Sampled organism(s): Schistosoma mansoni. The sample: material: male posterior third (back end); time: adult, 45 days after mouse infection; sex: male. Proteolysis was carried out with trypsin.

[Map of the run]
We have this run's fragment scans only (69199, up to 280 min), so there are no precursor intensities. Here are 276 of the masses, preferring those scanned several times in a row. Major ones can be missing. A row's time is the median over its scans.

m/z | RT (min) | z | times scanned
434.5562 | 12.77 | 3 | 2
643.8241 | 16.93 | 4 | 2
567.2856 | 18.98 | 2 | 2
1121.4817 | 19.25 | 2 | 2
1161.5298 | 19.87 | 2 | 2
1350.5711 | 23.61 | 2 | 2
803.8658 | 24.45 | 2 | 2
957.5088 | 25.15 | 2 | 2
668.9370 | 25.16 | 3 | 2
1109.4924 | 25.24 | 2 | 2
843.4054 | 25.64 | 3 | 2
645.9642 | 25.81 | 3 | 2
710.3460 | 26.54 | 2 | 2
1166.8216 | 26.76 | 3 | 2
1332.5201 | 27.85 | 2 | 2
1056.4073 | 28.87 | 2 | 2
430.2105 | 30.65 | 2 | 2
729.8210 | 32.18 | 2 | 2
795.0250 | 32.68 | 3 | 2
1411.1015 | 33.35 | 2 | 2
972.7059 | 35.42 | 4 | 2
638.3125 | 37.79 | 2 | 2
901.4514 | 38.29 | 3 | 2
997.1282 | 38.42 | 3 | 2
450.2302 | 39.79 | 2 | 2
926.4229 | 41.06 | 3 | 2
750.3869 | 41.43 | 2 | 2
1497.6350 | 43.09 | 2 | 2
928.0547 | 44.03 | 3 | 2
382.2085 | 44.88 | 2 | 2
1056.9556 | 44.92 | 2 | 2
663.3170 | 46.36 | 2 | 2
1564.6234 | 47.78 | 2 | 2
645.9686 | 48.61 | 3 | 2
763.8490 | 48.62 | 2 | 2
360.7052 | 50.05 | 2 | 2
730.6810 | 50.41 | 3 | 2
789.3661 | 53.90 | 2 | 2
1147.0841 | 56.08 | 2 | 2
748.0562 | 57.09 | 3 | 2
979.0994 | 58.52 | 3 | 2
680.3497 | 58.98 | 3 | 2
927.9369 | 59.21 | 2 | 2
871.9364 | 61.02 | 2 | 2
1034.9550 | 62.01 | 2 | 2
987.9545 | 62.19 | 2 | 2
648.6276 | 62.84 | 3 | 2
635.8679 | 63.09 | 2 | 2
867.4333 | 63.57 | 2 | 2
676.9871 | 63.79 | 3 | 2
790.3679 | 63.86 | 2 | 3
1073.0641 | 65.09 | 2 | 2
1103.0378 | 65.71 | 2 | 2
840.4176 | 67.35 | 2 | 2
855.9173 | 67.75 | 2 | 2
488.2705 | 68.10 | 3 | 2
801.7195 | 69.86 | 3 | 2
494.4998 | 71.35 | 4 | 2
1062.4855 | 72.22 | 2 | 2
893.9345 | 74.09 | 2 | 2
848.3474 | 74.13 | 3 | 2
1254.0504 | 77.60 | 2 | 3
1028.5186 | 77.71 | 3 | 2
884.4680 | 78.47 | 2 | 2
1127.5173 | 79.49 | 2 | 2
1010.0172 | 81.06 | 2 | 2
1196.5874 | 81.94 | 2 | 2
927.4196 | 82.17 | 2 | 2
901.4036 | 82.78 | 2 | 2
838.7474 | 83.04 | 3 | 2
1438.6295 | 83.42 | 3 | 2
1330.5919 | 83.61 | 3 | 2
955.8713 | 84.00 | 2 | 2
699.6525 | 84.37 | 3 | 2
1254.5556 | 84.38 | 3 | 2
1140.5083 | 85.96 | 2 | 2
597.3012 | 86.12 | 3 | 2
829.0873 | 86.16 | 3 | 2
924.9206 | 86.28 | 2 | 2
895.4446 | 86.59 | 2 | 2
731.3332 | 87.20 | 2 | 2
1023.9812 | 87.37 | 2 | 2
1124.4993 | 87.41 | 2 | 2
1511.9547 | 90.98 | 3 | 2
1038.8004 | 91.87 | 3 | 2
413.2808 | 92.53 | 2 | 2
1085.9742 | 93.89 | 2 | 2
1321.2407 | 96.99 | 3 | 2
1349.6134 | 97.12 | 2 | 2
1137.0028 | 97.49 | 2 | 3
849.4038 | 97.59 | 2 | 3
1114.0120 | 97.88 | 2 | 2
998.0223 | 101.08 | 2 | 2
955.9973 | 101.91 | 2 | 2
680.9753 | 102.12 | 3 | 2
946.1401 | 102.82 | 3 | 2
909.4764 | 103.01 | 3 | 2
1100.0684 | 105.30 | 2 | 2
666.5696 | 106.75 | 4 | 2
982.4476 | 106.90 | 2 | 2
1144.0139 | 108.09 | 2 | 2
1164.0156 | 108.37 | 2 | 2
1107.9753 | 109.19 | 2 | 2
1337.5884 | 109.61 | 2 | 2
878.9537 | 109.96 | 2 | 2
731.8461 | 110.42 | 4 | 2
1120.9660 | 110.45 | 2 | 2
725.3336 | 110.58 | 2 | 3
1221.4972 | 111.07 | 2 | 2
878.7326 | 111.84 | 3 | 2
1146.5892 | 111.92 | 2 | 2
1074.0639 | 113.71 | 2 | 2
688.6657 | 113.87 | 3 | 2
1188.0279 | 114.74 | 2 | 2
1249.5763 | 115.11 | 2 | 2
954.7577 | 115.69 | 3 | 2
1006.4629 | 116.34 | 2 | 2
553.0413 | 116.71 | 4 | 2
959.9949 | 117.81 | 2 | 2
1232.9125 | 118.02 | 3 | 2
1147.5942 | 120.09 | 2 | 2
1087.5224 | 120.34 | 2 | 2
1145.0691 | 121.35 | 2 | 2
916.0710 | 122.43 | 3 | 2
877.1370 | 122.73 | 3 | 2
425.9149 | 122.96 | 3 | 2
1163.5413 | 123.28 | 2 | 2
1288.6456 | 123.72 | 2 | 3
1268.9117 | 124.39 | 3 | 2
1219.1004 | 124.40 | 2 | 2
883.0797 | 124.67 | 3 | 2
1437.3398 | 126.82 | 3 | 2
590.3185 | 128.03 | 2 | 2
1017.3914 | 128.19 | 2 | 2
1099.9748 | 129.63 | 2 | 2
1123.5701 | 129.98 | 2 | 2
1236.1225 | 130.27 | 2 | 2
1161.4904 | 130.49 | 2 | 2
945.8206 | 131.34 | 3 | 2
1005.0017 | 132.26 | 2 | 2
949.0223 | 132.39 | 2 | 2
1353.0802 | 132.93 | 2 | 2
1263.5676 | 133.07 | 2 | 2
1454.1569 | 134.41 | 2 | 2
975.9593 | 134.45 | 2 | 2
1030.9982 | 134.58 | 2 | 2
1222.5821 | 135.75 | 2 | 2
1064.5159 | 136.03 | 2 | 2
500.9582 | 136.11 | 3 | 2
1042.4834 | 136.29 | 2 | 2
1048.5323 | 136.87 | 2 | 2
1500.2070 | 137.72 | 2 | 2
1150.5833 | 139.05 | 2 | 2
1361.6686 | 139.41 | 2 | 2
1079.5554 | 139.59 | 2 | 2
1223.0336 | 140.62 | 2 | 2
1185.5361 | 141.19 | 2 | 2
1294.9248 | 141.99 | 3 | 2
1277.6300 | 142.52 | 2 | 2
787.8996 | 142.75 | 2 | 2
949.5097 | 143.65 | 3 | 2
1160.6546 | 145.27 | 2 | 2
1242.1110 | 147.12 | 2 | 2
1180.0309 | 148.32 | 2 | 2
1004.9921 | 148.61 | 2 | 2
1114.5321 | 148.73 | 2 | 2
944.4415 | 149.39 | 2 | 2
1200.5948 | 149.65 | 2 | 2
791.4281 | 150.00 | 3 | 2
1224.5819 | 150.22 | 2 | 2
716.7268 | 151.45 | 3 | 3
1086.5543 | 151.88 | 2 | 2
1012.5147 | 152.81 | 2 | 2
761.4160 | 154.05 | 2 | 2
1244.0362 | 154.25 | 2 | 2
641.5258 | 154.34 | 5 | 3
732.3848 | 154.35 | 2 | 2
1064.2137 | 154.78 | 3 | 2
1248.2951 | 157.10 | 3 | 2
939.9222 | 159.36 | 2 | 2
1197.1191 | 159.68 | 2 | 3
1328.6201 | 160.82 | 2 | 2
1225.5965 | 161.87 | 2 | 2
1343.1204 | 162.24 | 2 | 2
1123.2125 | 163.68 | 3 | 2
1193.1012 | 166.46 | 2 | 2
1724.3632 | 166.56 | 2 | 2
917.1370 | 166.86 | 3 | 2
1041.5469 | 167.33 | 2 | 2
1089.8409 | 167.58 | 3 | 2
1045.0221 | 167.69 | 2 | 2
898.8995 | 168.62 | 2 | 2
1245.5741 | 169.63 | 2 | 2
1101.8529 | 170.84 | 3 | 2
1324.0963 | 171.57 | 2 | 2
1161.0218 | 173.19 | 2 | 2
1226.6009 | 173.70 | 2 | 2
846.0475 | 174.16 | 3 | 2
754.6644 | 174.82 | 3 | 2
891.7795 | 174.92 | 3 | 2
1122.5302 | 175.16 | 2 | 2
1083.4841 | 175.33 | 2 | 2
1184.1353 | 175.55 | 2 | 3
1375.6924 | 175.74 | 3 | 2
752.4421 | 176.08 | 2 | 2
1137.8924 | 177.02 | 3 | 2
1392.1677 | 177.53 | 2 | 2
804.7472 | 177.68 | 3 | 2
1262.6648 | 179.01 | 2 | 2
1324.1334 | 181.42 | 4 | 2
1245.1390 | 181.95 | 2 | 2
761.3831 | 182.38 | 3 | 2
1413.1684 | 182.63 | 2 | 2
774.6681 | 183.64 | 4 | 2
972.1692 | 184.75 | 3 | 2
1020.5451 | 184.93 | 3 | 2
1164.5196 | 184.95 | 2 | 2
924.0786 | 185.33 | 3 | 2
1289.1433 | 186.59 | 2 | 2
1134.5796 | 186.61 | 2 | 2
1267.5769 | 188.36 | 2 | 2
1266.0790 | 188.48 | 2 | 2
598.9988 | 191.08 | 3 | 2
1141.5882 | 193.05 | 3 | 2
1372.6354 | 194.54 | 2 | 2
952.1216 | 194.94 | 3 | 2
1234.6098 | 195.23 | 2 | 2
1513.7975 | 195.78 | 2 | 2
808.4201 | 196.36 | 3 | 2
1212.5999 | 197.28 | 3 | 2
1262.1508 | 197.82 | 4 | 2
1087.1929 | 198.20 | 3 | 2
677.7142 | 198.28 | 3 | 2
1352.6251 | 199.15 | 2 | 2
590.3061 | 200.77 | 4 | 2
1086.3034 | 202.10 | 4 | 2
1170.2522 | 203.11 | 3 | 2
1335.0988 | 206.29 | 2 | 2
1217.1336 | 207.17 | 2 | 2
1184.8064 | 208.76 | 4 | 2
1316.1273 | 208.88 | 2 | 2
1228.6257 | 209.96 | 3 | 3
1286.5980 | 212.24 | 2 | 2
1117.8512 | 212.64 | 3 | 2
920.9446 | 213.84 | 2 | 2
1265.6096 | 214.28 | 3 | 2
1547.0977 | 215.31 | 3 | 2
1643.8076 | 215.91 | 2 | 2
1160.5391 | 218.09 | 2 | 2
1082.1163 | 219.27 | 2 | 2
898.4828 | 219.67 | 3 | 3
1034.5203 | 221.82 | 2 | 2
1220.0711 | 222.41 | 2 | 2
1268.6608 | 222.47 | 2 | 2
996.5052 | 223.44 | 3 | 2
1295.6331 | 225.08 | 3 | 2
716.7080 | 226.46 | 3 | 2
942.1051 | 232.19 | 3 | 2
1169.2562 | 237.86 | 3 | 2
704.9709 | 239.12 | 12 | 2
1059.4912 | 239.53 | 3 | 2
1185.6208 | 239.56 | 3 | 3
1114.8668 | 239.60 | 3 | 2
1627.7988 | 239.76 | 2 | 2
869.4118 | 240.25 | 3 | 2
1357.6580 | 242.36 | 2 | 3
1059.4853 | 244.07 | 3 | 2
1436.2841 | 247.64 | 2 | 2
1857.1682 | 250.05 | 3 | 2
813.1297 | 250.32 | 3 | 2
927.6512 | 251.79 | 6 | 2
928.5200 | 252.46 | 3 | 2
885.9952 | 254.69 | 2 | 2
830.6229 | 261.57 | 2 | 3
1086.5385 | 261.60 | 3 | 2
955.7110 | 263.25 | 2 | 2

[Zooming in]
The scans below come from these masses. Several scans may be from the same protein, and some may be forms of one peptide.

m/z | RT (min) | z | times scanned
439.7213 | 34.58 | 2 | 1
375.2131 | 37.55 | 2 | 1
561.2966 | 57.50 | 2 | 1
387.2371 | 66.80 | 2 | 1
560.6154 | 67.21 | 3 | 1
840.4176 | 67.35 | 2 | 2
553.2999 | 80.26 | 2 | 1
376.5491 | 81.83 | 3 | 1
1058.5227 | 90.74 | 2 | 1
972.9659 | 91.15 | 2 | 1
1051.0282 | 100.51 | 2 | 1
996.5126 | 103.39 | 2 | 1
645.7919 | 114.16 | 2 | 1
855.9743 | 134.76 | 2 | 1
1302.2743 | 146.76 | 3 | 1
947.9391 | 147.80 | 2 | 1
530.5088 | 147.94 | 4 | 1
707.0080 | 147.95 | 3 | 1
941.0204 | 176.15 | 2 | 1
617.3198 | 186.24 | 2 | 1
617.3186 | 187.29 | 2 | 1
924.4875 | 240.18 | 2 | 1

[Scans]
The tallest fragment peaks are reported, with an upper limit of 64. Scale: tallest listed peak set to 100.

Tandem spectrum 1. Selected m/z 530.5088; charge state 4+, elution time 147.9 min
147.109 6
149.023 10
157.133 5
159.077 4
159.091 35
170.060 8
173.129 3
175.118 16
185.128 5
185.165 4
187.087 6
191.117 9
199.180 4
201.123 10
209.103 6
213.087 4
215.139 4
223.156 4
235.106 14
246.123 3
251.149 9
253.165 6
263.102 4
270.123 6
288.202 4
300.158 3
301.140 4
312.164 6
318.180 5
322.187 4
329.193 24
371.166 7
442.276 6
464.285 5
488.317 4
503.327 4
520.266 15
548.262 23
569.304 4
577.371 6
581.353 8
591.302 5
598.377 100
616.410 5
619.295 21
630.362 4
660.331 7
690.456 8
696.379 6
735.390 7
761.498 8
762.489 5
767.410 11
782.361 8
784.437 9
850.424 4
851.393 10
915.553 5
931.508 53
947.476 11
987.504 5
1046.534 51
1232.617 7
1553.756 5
Annotated peaks: {"175.118": "y1", "329.193": "y3", "598.377": "y5", "784.437": "y7", "931.508": "y8", "1046.534": "y9", "1232.617": "y10", "660.331": "y11++", "1553.756": "y13", "312.164": "y3-NH3", "581.353": "y5-NH3", "696.379": "y6-NH3", "767.410": "y7-NH3", "548.262": "b4-H2O", "619.295": "b5-H2O", "782.361": "b6-H2O", "209.103": "HA internal", "223.156": "LH-CO internal", "235.106": "AY internal", "251.149": "LH internal", "263.102": "DF internal", "300.158": "ADL internal", "322.187": "LHA internal", "159.091": "imm W"}
Candidate peptides:
  EWLHAYSWDFADLRPGR 99%

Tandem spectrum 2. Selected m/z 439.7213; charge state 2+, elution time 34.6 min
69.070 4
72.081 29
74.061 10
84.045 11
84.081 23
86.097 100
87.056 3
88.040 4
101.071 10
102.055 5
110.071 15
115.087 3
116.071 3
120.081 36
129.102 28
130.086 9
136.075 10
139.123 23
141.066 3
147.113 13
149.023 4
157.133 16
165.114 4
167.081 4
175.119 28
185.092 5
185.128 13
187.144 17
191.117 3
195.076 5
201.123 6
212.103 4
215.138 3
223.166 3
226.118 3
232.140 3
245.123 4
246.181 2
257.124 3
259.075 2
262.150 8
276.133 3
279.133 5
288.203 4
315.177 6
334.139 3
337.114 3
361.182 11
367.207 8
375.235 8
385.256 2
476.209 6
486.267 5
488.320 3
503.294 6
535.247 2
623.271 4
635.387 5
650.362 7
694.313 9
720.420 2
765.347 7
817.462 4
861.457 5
Annotated peaks: {"175.119": "y1", "361.182": "y3", "476.209": "y4", "623.271": "y5", "694.313": "y6", "765.347": "y7", "185.128": "b2", "157.133": "a2", "334.139": "AFD internal", "86.097": "imm L/I", "88.040": "imm D", "120.081": "imm F"}
Candidate peptides:
  IAAFDADR 99%

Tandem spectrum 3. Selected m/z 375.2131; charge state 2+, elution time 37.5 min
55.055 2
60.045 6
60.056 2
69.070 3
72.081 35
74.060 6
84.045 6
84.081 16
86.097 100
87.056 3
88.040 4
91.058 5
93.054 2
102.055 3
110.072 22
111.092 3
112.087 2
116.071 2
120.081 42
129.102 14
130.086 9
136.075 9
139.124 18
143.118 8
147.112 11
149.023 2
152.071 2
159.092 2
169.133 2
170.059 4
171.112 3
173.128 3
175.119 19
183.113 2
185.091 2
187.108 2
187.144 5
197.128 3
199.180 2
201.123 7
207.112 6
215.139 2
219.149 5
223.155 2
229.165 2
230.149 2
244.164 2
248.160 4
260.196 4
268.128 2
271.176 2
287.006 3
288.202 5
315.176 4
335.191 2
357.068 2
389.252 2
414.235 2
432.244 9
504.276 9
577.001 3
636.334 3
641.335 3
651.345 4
Annotated peaks: {"147.112": "y1", "248.160": "y2", "335.191": "y3", "432.244": "y4", "636.334": "y6", "171.112": "b2", "129.102": "y1-H2O", "130.086": "y1-NH3", "230.149": "y2-H2O", "414.235": "y4-H2O", "143.118": "a2", "185.091": "PS internal", "60.045": "imm S", "74.060": "imm T", "84.081": "imm K-NH3", "86.097": "imm L/I", "120.081": "imm F"}
Candidate peptides:
  LGFPSTK 99%

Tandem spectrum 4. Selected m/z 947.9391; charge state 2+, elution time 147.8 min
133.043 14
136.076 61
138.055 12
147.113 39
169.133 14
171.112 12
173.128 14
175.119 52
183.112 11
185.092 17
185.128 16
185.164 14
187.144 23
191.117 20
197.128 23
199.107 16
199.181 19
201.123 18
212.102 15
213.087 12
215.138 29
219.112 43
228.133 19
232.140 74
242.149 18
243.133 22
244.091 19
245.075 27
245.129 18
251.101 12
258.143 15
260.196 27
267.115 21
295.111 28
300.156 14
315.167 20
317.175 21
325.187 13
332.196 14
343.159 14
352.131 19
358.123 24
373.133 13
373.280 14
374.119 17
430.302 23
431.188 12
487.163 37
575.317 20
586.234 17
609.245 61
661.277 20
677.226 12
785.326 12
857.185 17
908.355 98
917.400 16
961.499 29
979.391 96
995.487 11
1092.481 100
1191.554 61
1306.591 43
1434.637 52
Annotated peaks: {"175.119": "y1", "232.140": "y2", "609.245": "y5", "908.355": "y8", "979.391": "y9", "1092.481": "y10", "1191.554": "y11", "1306.591": "y12", "1434.637": "y14", "219.112": "b2", "332.196": "b3", "191.117": "a2", "185.092": "PS internal", "185.128": "AL internal", "215.138": "LE-CO internal", "243.133": "LE internal", "244.091": "GAD internal", "300.156": "LEG internal", "343.159": "GADV internal", "373.133": "EGAD internal", "677.226": "PSDMMD internal"}
Candidate peptides:
  FALEGADVIAPSDMMDGR 99%

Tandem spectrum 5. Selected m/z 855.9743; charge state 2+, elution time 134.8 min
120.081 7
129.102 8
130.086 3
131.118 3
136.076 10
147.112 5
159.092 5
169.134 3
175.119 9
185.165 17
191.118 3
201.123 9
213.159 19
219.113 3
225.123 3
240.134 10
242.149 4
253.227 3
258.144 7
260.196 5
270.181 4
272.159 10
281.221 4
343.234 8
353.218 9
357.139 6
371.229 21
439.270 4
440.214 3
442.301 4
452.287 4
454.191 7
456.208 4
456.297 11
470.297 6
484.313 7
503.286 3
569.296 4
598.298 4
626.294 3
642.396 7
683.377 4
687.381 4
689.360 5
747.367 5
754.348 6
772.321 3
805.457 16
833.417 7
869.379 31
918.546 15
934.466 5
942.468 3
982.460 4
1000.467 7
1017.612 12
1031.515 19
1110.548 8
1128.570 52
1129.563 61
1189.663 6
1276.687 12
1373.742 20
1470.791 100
Annotated peaks: {"147.112": "y1", "260.196": "y2", "503.286": "y4", "689.360": "y5", "833.417": "y7", "934.466": "y8", "1031.515": "y9", "1128.570": "y10", "213.159": "b2", "470.297": "b5", "129.102": "y1-H2O", "130.086": "y1-NH3", "1110.548": "y10-H2O", "452.287": "b5-H2O", "185.165": "a2", "442.301": "a5", "240.134": "VTG-H2O internal", "258.144": "VTG internal", "272.159": "TGL internal", "371.229": "IVTG internal", "440.214": "PPTGS internal", "626.294": "PPTGSW internal", "159.092": "imm W"}
Candidate peptides:
  VIVTGLPPTGSWQDLK 99%

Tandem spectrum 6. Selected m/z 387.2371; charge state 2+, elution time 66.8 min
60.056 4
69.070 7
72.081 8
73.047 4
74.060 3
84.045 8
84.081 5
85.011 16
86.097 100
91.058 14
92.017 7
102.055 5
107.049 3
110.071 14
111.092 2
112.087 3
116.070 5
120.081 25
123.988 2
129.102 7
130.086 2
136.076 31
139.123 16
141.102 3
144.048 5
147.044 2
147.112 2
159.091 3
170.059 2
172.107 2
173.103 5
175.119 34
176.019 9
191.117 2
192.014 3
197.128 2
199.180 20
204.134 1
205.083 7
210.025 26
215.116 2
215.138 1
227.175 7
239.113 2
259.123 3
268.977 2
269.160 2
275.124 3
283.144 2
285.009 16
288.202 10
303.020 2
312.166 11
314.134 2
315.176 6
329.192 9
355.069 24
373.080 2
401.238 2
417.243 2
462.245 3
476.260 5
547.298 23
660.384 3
Annotated peaks: {"175.119": "y1", "329.192": "y3", "476.260": "y4", "547.298": "y5", "660.384": "y6", "227.175": "b2", "215.116": "y2-NH3", "312.166": "y3-NH3", "199.180": "a2", "86.097": "imm L/I", "112.087": "imm R-NH3", "120.081": "imm F"}
Candidate peptides:
  LLAFPGR 99%

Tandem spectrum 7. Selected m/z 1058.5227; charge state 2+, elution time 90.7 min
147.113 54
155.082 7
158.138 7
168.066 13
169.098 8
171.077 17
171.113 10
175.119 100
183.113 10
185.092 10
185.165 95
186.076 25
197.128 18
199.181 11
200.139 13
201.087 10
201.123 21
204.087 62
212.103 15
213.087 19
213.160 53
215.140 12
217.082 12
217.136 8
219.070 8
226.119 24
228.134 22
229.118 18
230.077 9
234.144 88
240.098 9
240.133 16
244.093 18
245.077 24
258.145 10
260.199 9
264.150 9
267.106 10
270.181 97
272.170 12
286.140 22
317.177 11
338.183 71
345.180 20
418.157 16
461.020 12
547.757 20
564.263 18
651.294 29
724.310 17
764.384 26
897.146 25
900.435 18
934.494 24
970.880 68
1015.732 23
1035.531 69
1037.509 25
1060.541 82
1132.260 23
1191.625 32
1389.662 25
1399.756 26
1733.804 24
Annotated peaks: {"147.113": "y1", "234.144": "y2", "564.263": "y5", "651.294": "y6", "764.384": "y7", "934.494": "y9", "1035.531": "y10", "213.160": "b2", "270.181": "b3", "345.180": "y3-H2O", "185.165": "a2", "286.140": "GID internal", "418.157": "SSNE internal"}
Candidate peptides:
  LVGIDETTDHTGLLSSNESK 99%

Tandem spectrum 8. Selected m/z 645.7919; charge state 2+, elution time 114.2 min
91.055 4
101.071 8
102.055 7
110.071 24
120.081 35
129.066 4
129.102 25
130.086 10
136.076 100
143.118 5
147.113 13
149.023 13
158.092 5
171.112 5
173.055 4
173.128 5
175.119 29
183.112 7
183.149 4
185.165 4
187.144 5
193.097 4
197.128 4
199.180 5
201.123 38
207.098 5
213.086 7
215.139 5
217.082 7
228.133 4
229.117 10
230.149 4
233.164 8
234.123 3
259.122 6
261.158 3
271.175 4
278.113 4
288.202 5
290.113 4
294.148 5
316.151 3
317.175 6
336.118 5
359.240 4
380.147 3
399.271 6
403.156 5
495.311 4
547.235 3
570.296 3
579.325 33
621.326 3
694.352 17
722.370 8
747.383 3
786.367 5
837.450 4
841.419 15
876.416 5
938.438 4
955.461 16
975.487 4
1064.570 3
Annotated peaks: {"175.119": "y1", "288.202": "y2", "359.240": "y3", "579.325": "y5", "694.352": "y6", "841.419": "y7", "955.461": "y8", "173.055": "b2", "336.118": "b3", "158.092": "y1-NH3", "271.175": "y2-NH3", "938.438": "y8-NH3", "278.113": "YN internal", "120.081": "imm F", "136.076": "imm Y"}
Candidate peptides:
  DGYNFDGYALR 99%

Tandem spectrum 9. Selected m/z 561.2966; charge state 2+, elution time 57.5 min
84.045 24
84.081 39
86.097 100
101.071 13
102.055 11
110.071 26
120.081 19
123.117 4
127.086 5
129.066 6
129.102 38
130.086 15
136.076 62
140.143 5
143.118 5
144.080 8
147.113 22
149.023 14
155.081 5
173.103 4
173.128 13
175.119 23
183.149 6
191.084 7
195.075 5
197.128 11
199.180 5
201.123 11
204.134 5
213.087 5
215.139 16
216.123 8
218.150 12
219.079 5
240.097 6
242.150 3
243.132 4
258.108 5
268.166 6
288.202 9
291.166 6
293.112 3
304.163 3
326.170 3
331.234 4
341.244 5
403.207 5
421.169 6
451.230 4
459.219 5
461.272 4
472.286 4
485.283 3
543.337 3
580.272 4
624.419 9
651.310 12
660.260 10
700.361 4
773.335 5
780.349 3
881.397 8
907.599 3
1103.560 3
Annotated peaks: {"147.113": "y1", "204.134": "y2", "291.166": "y3", "461.272": "y5", "219.079": "b2", "129.102": "y1-H2O", "130.086": "y1-NH3", "155.081": "b2-CH4SO", "268.166": "b3-CH4SO", "191.084": "a2", "84.045": "imm E-H2O", "84.081": "imm K-NH3", "86.097": "imm L/I", "102.055": "imm E"}
Candidate peptides:
  M[Oxidation]AIESIGLSGK 75%
  QEYEQLIAK 10%
More than one sequence is compatible with the scan.
Probably co-isolated: ELTEAEFER (2+), giving y1 175.119, b2 243.132, y2 304.163, y3 451.230, y4 580.272, y5 651.310, y6 780.349, y7 881.397

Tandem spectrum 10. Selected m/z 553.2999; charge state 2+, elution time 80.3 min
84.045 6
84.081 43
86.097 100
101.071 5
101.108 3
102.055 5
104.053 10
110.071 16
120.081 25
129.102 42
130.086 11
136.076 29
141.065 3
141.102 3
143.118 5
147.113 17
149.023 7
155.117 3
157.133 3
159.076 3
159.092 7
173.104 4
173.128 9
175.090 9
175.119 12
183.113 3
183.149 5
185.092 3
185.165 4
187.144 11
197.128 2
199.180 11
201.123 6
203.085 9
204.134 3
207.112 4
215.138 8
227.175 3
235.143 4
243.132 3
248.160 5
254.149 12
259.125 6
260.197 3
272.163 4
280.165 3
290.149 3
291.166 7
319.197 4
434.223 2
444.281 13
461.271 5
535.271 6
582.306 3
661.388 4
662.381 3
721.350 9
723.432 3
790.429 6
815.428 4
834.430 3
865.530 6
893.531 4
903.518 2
Annotated peaks: {"147.113": "y1", "204.134": "y2", "291.166": "y3", "461.271": "y5", "661.388": "y7", "790.429": "y8", "903.518": "y9", "203.085": "b2", "815.428": "b8", "129.102": "y1-H2O", "130.086": "y1-NH3", "175.090": "a2", "84.045": "imm E-H2O", "84.081": "imm K-NH3", "86.097": "imm L/I", "101.108": "imm K", "102.055": "imm E", "104.053": "imm M"}
Candidate peptides:
  MAIESIGLSGK 95%
Probably co-isolated: GTLLWTDATK (2+), giving b2 159.076, y2 248.160, b3 272.163, y3 319.197, y4 434.223, y5 535.271, y6 721.350, y7 834.430

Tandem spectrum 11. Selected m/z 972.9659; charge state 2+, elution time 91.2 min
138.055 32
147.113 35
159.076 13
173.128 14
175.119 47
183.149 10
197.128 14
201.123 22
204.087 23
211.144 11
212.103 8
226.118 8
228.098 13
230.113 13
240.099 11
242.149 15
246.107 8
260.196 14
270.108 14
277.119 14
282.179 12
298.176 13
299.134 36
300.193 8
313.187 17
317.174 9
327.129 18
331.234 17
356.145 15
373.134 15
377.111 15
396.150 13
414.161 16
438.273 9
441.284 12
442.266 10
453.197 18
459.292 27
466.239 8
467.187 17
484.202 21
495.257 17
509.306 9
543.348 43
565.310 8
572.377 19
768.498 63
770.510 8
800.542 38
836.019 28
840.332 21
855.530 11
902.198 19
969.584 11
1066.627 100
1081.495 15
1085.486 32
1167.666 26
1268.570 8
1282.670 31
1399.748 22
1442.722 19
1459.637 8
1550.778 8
Annotated peaks: {"147.113": "y1", "260.196": "y2", "331.234": "y3", "459.292": "y4", "572.377": "y5", "768.498": "y7", "855.530": "y8", "969.584": "y9", "1066.627": "y10", "1167.666": "y11", "1442.722": "y13", "441.284": "y4-H2O", "442.266": "y4-NH3", "270.108": "b3-H2O", "327.129": "b4-H2O", "414.161": "b5-H2O", "159.076": "a2", "212.103": "ATG-H2O internal", "228.098": "TGS-H2O internal", "230.113": "ATG internal", "246.107": "TGS internal", "299.134": "PNS internal", "313.187": "IQA internal", "377.111": "C[Carbamidomethyl]DT internal", "438.273": "PVIQ internal", "495.257": "PNSPV internal", "509.306": "PVIQA internal"}
Candidate peptides:
  DATGSAC[Carbamidomethyl]DTPNSPVIQAIK 99%

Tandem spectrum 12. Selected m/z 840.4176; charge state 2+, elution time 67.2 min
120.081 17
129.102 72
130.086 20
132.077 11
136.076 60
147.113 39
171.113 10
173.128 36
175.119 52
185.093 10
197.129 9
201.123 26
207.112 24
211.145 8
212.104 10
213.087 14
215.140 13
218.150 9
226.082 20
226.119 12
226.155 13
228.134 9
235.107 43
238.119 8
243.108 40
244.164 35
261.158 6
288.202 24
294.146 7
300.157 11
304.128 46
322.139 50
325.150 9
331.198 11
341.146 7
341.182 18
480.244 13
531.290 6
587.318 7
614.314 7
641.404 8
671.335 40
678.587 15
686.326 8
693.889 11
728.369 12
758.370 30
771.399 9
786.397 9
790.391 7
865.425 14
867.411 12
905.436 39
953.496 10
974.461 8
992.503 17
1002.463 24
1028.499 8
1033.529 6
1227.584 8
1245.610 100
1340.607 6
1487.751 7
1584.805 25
Annotated peaks: {"147.113": "y1", "244.164": "y2", "331.198": "y3", "671.335": "y6", "758.370": "y7", "905.436": "y8", "1033.529": "y9", "1245.610": "y11", "235.107": "b2", "322.139": "b3", "129.102": "y1-H2O", "130.086": "y1-NH3", "226.155": "y2-H2O", "304.128": "b3-H2O", "207.112": "a2", "294.146": "a3", "173.128": "SL-CO internal", "185.093": "SP internal", "201.123": "SL internal", "211.145": "LP internal", "212.104": "PN internal", "213.087": "PD internal", "341.146": "PNE internal", "341.182": "PDK internal", "120.081": "imm F", "136.076": "imm Y"}
Candidate peptides:
  YASLPDKFSPNESPK 99%

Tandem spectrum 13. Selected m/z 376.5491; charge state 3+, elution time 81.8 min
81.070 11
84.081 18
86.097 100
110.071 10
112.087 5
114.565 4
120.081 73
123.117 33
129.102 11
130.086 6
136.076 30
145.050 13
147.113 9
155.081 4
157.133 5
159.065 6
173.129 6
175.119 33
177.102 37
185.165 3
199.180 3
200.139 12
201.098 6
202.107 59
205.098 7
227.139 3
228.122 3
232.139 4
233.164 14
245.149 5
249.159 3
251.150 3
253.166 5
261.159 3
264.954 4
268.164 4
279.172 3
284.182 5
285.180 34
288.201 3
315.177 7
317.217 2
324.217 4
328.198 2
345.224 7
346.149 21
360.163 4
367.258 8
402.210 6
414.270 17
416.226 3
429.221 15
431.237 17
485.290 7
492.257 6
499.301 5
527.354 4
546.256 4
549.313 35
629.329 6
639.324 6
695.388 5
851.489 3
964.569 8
Annotated peaks: {"175.119": "y1", "288.201": "y2", "695.388": "y5", "851.489": "y6", "964.569": "y7", "416.226": "b3-NH3", "249.159": "a2", "86.097": "imm L/I", "112.087": "imm R-NH3", "120.081": "imm F", "136.076": "imm Y"}
Candidate peptides:
  YLRPYFLR 95%

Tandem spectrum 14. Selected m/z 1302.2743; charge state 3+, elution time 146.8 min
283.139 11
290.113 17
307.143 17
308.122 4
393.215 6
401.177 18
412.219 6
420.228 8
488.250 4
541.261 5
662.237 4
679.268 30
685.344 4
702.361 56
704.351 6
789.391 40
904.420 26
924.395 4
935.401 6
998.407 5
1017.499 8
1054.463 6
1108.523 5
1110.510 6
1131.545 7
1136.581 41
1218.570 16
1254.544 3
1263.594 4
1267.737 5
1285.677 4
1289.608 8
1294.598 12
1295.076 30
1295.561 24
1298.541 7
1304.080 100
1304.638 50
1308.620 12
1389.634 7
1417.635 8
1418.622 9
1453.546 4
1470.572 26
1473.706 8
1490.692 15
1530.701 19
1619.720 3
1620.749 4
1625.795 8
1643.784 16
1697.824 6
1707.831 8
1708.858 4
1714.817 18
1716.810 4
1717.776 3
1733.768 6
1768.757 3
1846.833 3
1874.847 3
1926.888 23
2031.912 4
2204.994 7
Annotated peaks: {"307.143": "y2", "420.228": "y3", "702.361": "y6", "789.391": "y7", "904.420": "y8", "1017.499": "y9", "1131.545": "y10", "1218.570": "y11", "1289.608": "y12", "1490.692": "y14", "1619.720": "y15", "1733.768": "y16", "1846.833": "y17", "308.122": "b3", "1417.635": "b13", "1530.701": "b14", "1643.784": "b15", "1714.817": "b16", "1874.847": "b17", "290.113": "b3-H2O", "1625.795": "b15-H2O", "1697.824": "b16-NH3", "283.139": "PGQ internal", "412.219": "PSIN internal", "541.261": "PSINE internal"}
Candidate peptides:
  YSGLSVDTNDDHLLLAC[Carbamidomethyl]PSINESNASNIDSPGQIC[Carbamidomethyl]K 99%

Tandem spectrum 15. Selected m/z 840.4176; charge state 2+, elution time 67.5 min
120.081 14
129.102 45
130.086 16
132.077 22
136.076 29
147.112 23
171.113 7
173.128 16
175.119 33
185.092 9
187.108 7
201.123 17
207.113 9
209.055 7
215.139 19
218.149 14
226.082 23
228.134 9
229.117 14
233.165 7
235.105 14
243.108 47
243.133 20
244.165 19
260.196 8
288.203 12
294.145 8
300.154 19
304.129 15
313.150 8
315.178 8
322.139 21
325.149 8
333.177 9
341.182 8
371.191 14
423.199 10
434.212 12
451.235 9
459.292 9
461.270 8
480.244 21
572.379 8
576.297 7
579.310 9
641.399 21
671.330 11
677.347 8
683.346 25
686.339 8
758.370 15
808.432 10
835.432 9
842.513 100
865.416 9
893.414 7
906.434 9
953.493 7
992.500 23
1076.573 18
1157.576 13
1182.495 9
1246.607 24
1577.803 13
The same precursor as scan 12 and at about the same time. The peaks in common include that scan's b2, b3, y1, y2, y6 and y7.
Annotated peaks: {"147.112": "y1", "244.165": "y2", "671.330": "y6", "758.370": "y7", "235.105": "b2", "322.139": "b3", "129.102": "y1-H2O", "130.086": "y1-NH3", "304.129": "b3-H2O", "207.113": "a2", "294.145": "a3", "120.081": "imm F", "136.076": "imm Y"}
Candidate peptides:
  YASLPDKFSPNESPK 90%

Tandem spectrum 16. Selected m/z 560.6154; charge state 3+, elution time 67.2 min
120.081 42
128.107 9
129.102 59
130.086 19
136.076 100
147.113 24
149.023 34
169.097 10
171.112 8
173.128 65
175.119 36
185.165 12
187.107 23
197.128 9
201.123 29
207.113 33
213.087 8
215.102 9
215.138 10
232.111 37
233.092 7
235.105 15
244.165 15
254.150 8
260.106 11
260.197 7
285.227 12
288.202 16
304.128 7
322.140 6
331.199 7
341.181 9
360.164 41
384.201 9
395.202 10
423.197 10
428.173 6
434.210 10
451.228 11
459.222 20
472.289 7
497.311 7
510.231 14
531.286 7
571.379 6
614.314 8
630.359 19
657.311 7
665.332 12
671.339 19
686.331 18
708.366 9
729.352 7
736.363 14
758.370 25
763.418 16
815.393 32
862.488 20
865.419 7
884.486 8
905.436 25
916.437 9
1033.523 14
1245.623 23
Same neutral mass as scan 12, in a different charge state and at about the same time. Shared peaks include scan 12's y1, y2, y3, y6, y7, y8, y9 and y11.
Annotated peaks: {"147.113": "y1", "244.165": "y2", "331.199": "y3", "671.339": "y6", "758.370": "y7", "905.436": "y8", "1033.523": "y9", "1245.623": "y11", "235.105": "b2", "322.140": "b3", "129.102": "y1-H2O", "130.086": "y1-NH3", "614.314": "y11-H2O++", "304.128": "b3-H2O", "207.113": "a2", "341.181": "PDK internal", "120.081": "imm F", "136.076": "imm Y"}
Candidate peptides:
  YASLPDKFSPNESPK 99%

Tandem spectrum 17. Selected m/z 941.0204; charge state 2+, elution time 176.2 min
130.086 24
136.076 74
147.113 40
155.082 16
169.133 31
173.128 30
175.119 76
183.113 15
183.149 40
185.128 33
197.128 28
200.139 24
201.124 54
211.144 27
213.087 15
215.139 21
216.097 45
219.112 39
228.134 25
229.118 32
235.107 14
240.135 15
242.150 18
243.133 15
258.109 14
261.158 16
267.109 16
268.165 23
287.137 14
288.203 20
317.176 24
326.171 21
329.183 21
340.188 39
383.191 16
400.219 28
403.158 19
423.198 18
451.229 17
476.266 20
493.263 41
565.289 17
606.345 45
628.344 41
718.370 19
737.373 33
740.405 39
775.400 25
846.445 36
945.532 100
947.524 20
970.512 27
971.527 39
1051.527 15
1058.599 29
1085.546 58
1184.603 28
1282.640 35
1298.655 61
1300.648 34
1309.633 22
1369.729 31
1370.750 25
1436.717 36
Annotated peaks: {"147.113": "y1", "493.263": "y5", "606.345": "y6", "945.532": "y9", "1058.599": "y10", "185.128": "b2", "400.219": "b4", "130.086": "y1-NH3", "268.165": "b3-H2O", "383.191": "b4-NH3", "287.137": "ATN internal", "329.183": "TNI internal", "340.188": "PIE internal", "136.076": "imm Y"}
Candidate peptides:
  LATNIYFLPIELGTSTK 90%
Probably co-isolated: FAVEHNVDMVFASFIR (2+), giving y1 175.119, b2 219.112, y2 288.203, y6 740.405, y8 970.512, y9 1085.546, y11 1298.655

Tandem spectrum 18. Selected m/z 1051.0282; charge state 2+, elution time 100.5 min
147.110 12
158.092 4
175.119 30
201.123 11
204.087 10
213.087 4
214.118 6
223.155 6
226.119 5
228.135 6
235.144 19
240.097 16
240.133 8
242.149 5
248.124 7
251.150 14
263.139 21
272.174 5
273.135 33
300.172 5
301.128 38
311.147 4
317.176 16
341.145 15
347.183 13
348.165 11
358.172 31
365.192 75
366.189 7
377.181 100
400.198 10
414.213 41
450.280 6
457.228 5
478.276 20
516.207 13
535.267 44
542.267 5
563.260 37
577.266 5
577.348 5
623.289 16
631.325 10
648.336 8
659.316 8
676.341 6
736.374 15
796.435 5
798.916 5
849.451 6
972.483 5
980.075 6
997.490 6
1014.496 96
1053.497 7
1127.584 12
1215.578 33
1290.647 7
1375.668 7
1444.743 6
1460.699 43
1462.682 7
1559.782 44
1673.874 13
Annotated peaks: {"175.119": "y1", "1014.496": "y9", "1127.584": "y10", "1290.647": "y11", "228.135": "b2", "365.192": "b3", "478.276": "b4", "577.348": "b5", "158.092": "y1-NH3", "400.198": "y3-H2O", "1559.782": "y14-CH4SO", "347.183": "b3-H2O", "348.165": "b3-NH3", "450.280": "a4"}
Candidate peptides:
  LNHIVSM[Oxidation]YIPGNNLTENR 90%

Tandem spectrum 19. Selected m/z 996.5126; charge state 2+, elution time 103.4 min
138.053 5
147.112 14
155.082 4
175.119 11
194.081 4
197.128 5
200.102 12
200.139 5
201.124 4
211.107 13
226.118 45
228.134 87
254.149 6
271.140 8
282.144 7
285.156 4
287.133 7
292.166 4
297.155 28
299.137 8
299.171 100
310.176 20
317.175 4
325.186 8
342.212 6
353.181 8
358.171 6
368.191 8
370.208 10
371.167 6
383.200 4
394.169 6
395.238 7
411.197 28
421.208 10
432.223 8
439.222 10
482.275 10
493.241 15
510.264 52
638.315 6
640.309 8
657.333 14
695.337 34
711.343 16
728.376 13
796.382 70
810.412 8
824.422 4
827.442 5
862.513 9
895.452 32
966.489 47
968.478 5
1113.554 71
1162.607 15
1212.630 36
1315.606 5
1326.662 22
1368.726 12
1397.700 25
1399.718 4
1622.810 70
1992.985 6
Annotated peaks: {"147.112": "y1", "310.176": "y2", "439.222": "y3", "638.315": "y5", "695.337": "y6", "796.382": "y7", "895.452": "y8", "966.489": "y9", "1113.554": "y10", "1212.630": "y11", "1326.662": "y12", "1397.700": "y13", "1622.810": "y15", "228.134": "b2", "299.171": "b3", "370.208": "b4", "292.166": "y2-H2O", "421.208": "y3-H2O", "211.107": "b2-NH3", "282.144": "b3-NH3", "353.181": "b4-NH3", "200.139": "a2", "342.212": "a4", "200.102": "QA internal", "201.124": "VT internal", "226.118": "PQ internal", "271.140": "QAA internal", "285.156": "ANV internal", "287.133": "TGQ internal", "297.155": "APQ internal", "358.171": "TGQA internal", "368.191": "QAAP internal", "411.197": "PQAN internal", "432.223": "ANVF internal", "510.264": "PQANV internal", "657.333": "PQANVF internal"}
Candidate peptides:
  VQAAPQANVFAVTGQAEYK 99%

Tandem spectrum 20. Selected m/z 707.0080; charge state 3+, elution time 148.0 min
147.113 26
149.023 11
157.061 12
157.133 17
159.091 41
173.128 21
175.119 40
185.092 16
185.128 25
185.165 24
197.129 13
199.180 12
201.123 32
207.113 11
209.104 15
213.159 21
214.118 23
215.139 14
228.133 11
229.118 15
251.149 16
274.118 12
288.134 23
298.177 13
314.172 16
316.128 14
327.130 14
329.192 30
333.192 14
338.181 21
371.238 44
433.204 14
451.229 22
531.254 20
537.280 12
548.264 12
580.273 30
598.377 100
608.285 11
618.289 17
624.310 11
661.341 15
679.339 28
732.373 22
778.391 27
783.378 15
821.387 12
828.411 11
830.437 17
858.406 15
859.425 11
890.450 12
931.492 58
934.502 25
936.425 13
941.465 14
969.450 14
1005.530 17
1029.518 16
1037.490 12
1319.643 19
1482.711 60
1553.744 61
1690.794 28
The same neutral mass as scan 1, in a different charge state and at about the same time. Shared peaks include scan 1's y1, y3, y5 and y13.
Annotated peaks: {"175.119": "y1", "329.192": "y3", "598.377": "y5", "1319.643": "y11", "1482.711": "y12", "1553.744": "y13", "1690.794": "y14", "316.128": "b2", "1029.518": "y9-NH3", "548.264": "b4-H2O", "288.134": "a2", "159.091": "imm W"}
Candidate peptides:
  EWLHAYSWDFADLRPGR 99%
Probably co-isolated: LAELQSFSGFWK (2+), giving y1 147.113, b2 185.128, b3 314.172, y2 333.192, y4 537.280, y5 624.310, y7 858.406

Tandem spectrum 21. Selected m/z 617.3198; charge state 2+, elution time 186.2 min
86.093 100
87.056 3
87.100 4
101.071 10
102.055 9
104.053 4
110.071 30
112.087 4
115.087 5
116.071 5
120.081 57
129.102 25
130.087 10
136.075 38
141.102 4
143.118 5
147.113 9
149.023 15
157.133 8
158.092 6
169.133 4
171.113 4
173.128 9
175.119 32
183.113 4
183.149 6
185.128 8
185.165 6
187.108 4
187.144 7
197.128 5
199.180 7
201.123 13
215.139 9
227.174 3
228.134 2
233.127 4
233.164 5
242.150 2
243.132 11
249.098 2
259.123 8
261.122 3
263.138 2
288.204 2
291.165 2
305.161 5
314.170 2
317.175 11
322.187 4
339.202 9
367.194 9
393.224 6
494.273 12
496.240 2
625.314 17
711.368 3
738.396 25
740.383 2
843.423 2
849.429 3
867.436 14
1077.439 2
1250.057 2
Annotated peaks: {"175.119": "y1", "322.187": "y2", "393.224": "y3", "494.273": "y4", "625.314": "y5", "738.396": "y6", "867.436": "y7", "367.194": "b4", "496.240": "b5", "158.092": "y1-NH3", "305.161": "y2-NH3", "849.429": "y7-H2O", "339.202": "a4", "314.170": "ALE internal", "101.071": "imm Q", "102.055": "imm E", "104.053": "imm M", "112.087": "imm R-NH3", "120.081": "imm F"}
Candidate peptides:
  [Gln->pyro-Glu]-QAALELMTAFR 99%

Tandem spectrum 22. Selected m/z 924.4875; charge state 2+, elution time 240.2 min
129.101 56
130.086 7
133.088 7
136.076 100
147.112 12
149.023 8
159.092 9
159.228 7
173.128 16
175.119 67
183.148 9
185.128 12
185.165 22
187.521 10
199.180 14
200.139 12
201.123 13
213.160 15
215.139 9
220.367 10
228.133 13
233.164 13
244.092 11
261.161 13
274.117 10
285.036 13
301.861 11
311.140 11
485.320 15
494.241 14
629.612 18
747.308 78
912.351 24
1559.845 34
Annotated peaks: -
Candidate peptides: unassigned

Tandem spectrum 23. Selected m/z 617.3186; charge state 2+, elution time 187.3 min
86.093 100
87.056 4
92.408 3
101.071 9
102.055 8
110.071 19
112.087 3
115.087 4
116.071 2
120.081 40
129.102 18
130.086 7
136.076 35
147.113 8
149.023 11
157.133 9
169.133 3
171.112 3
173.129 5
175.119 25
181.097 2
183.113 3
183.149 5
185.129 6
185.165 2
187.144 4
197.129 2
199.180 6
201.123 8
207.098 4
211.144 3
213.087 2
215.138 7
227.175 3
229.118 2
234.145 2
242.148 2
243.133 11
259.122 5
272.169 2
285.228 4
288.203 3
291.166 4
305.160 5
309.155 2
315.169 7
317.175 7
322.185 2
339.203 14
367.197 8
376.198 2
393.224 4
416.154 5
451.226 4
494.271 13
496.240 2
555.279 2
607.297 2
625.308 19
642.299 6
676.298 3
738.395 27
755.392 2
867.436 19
The same precursor as scan 21. Shared peaks include that scan's b5, y1, y2, y3, y4, y5, y6 and y7.
Annotated peaks: {"175.119": "y1", "322.185": "y2", "393.224": "y3", "494.271": "y4", "625.308": "y5", "738.395": "y6", "867.436": "y7", "367.197": "b4", "496.240": "b5", "305.160": "y2-NH3", "376.198": "y3-NH3", "607.297": "y5-H2O", "339.203": "a4", "101.071": "imm Q", "102.055": "imm E", "112.087": "imm R-NH3", "120.081": "imm F"}
Candidate peptides:
  [Gln->pyro-Glu]-QAALELMTAFR 99%

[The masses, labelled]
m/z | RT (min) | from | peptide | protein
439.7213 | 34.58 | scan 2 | IAAFDADR | DUF5736 domain-containing protein (A0A3Q0KQF3)
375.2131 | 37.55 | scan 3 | LGFPSTK | DUF5736 domain-containing protein (A0A3Q0KQF3)
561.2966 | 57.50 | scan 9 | M[Oxidation]AIESIGLSGK (uncertain) | Delta-aminolevulinic acid dehydratase (A0A3Q0KFB6), if the peptide is right
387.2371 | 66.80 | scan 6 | LLAFPGR | DUF5736 domain-containing protein (A0A3Q0KQF3)
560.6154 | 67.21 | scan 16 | YASLPDKFSPNESPK | DUF5736 domain-containing protein (A0A3Q0KQF3)
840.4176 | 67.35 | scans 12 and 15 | YASLPDKFSPNESPK | DUF5736 domain-containing protein (A0A3Q0KQF3)
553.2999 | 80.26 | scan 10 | MAIESIGLSGK | Delta-aminolevulinic acid dehydratase (A0A3Q0KFB6)
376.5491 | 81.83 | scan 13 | YLRPYFLR | O-acyltransferase (Membrane bound) domain containing protein, putative (G4M1H9)
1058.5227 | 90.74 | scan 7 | LVGIDETTDHTGLLSSNESK | DUF5736 domain-containing protein (A0A3Q0KQF3)
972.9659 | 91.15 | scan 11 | DATGSAC[Carbamidomethyl]DTPNSPVIQAIK | Delta-aminolevulinic acid dehydratase (A0A3Q0KFB6)
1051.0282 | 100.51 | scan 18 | LNHIVSM[Oxidation]YIPGNNLTENR | DUF5736 domain-containing protein (A0A3Q0KQF3)
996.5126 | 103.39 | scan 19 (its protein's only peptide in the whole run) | VQAAPQANVFAVTGQAEYK | Transcription factor BTF3 (G4VLL3) (rests on one peptide)
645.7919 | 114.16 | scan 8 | DGYNFDGYALR | Arginine/serine-rich splicing factor, putative (A0A5K4F676)
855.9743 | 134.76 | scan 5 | VIVTGLPPTGSWQDLK | Arginine/serine-rich splicing factor, putative (A0A5K4F676)
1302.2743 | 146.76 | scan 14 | YSGLSVDTNDDHLLLAC[Carbamidomethyl]PSINESNASNIDSPGQIC[Carbamidomethyl]K | DUF5736 domain-containing protein (A0A3Q0KQF3)
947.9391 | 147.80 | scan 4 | FALEGADVIAPSDMMDGR | Delta-aminolevulinic acid dehydratase (A0A3Q0KFB6)
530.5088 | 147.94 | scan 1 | EWLHAYSWDFADLRPGR | DUF5736 domain-containing protein (A0A3Q0KQF3)
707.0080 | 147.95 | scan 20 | EWLHAYSWDFADLRPGR | DUF5736 domain-containing protein (A0A3Q0KQF3)
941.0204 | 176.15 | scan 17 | LATNIYFLPIELGTSTK | O-acyltransferase (Membrane bound) domain containing protein, putative (G4M1H9)
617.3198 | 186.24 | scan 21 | [Gln->pyro-Glu]-QAALELMTAFR | Delta-aminolevulinic acid dehydratase (A0A3Q0KFB6)
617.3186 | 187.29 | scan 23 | [Gln->pyro-Glu]-QAALELMTAFR | Delta-aminolevulinic acid dehydratase (A0A3Q0KFB6)
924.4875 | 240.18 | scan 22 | unlabelled | -

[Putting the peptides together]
- Scans 1, 2, 3, 6, 7, 12, 14, 15, 16, 18 and 20: 8 peptides of DUF5736 domain-containing protein (A0A3Q0KQF3). These scans cover residues 48-92, 115-129, 244-279, 338-344 and 356-380 of its 486 residues.
- Scans 4, 10, 11, 21 and 23: 4 peptides of Delta-aminolevulinic acid dehydratase (A0A3Q0KFB6). These scans cover residues 88-106, 157-174, 180-190 and 298-308 of its 333 residues. Scan 9 may belong here too.
- Scans 5 and 8: 2 peptides of Arginine/serine-rich splicing factor, putative (A0A5K4F676). These scans cover residues 66-76 and 120-135 of its 224 residues.
- Scans 13 and 17: 2 peptides of O-acyltransferase (Membrane bound) domain containing protein, putative (G4M1H9). These scans cover residues 305-321 and 386-393 of its 460 residues.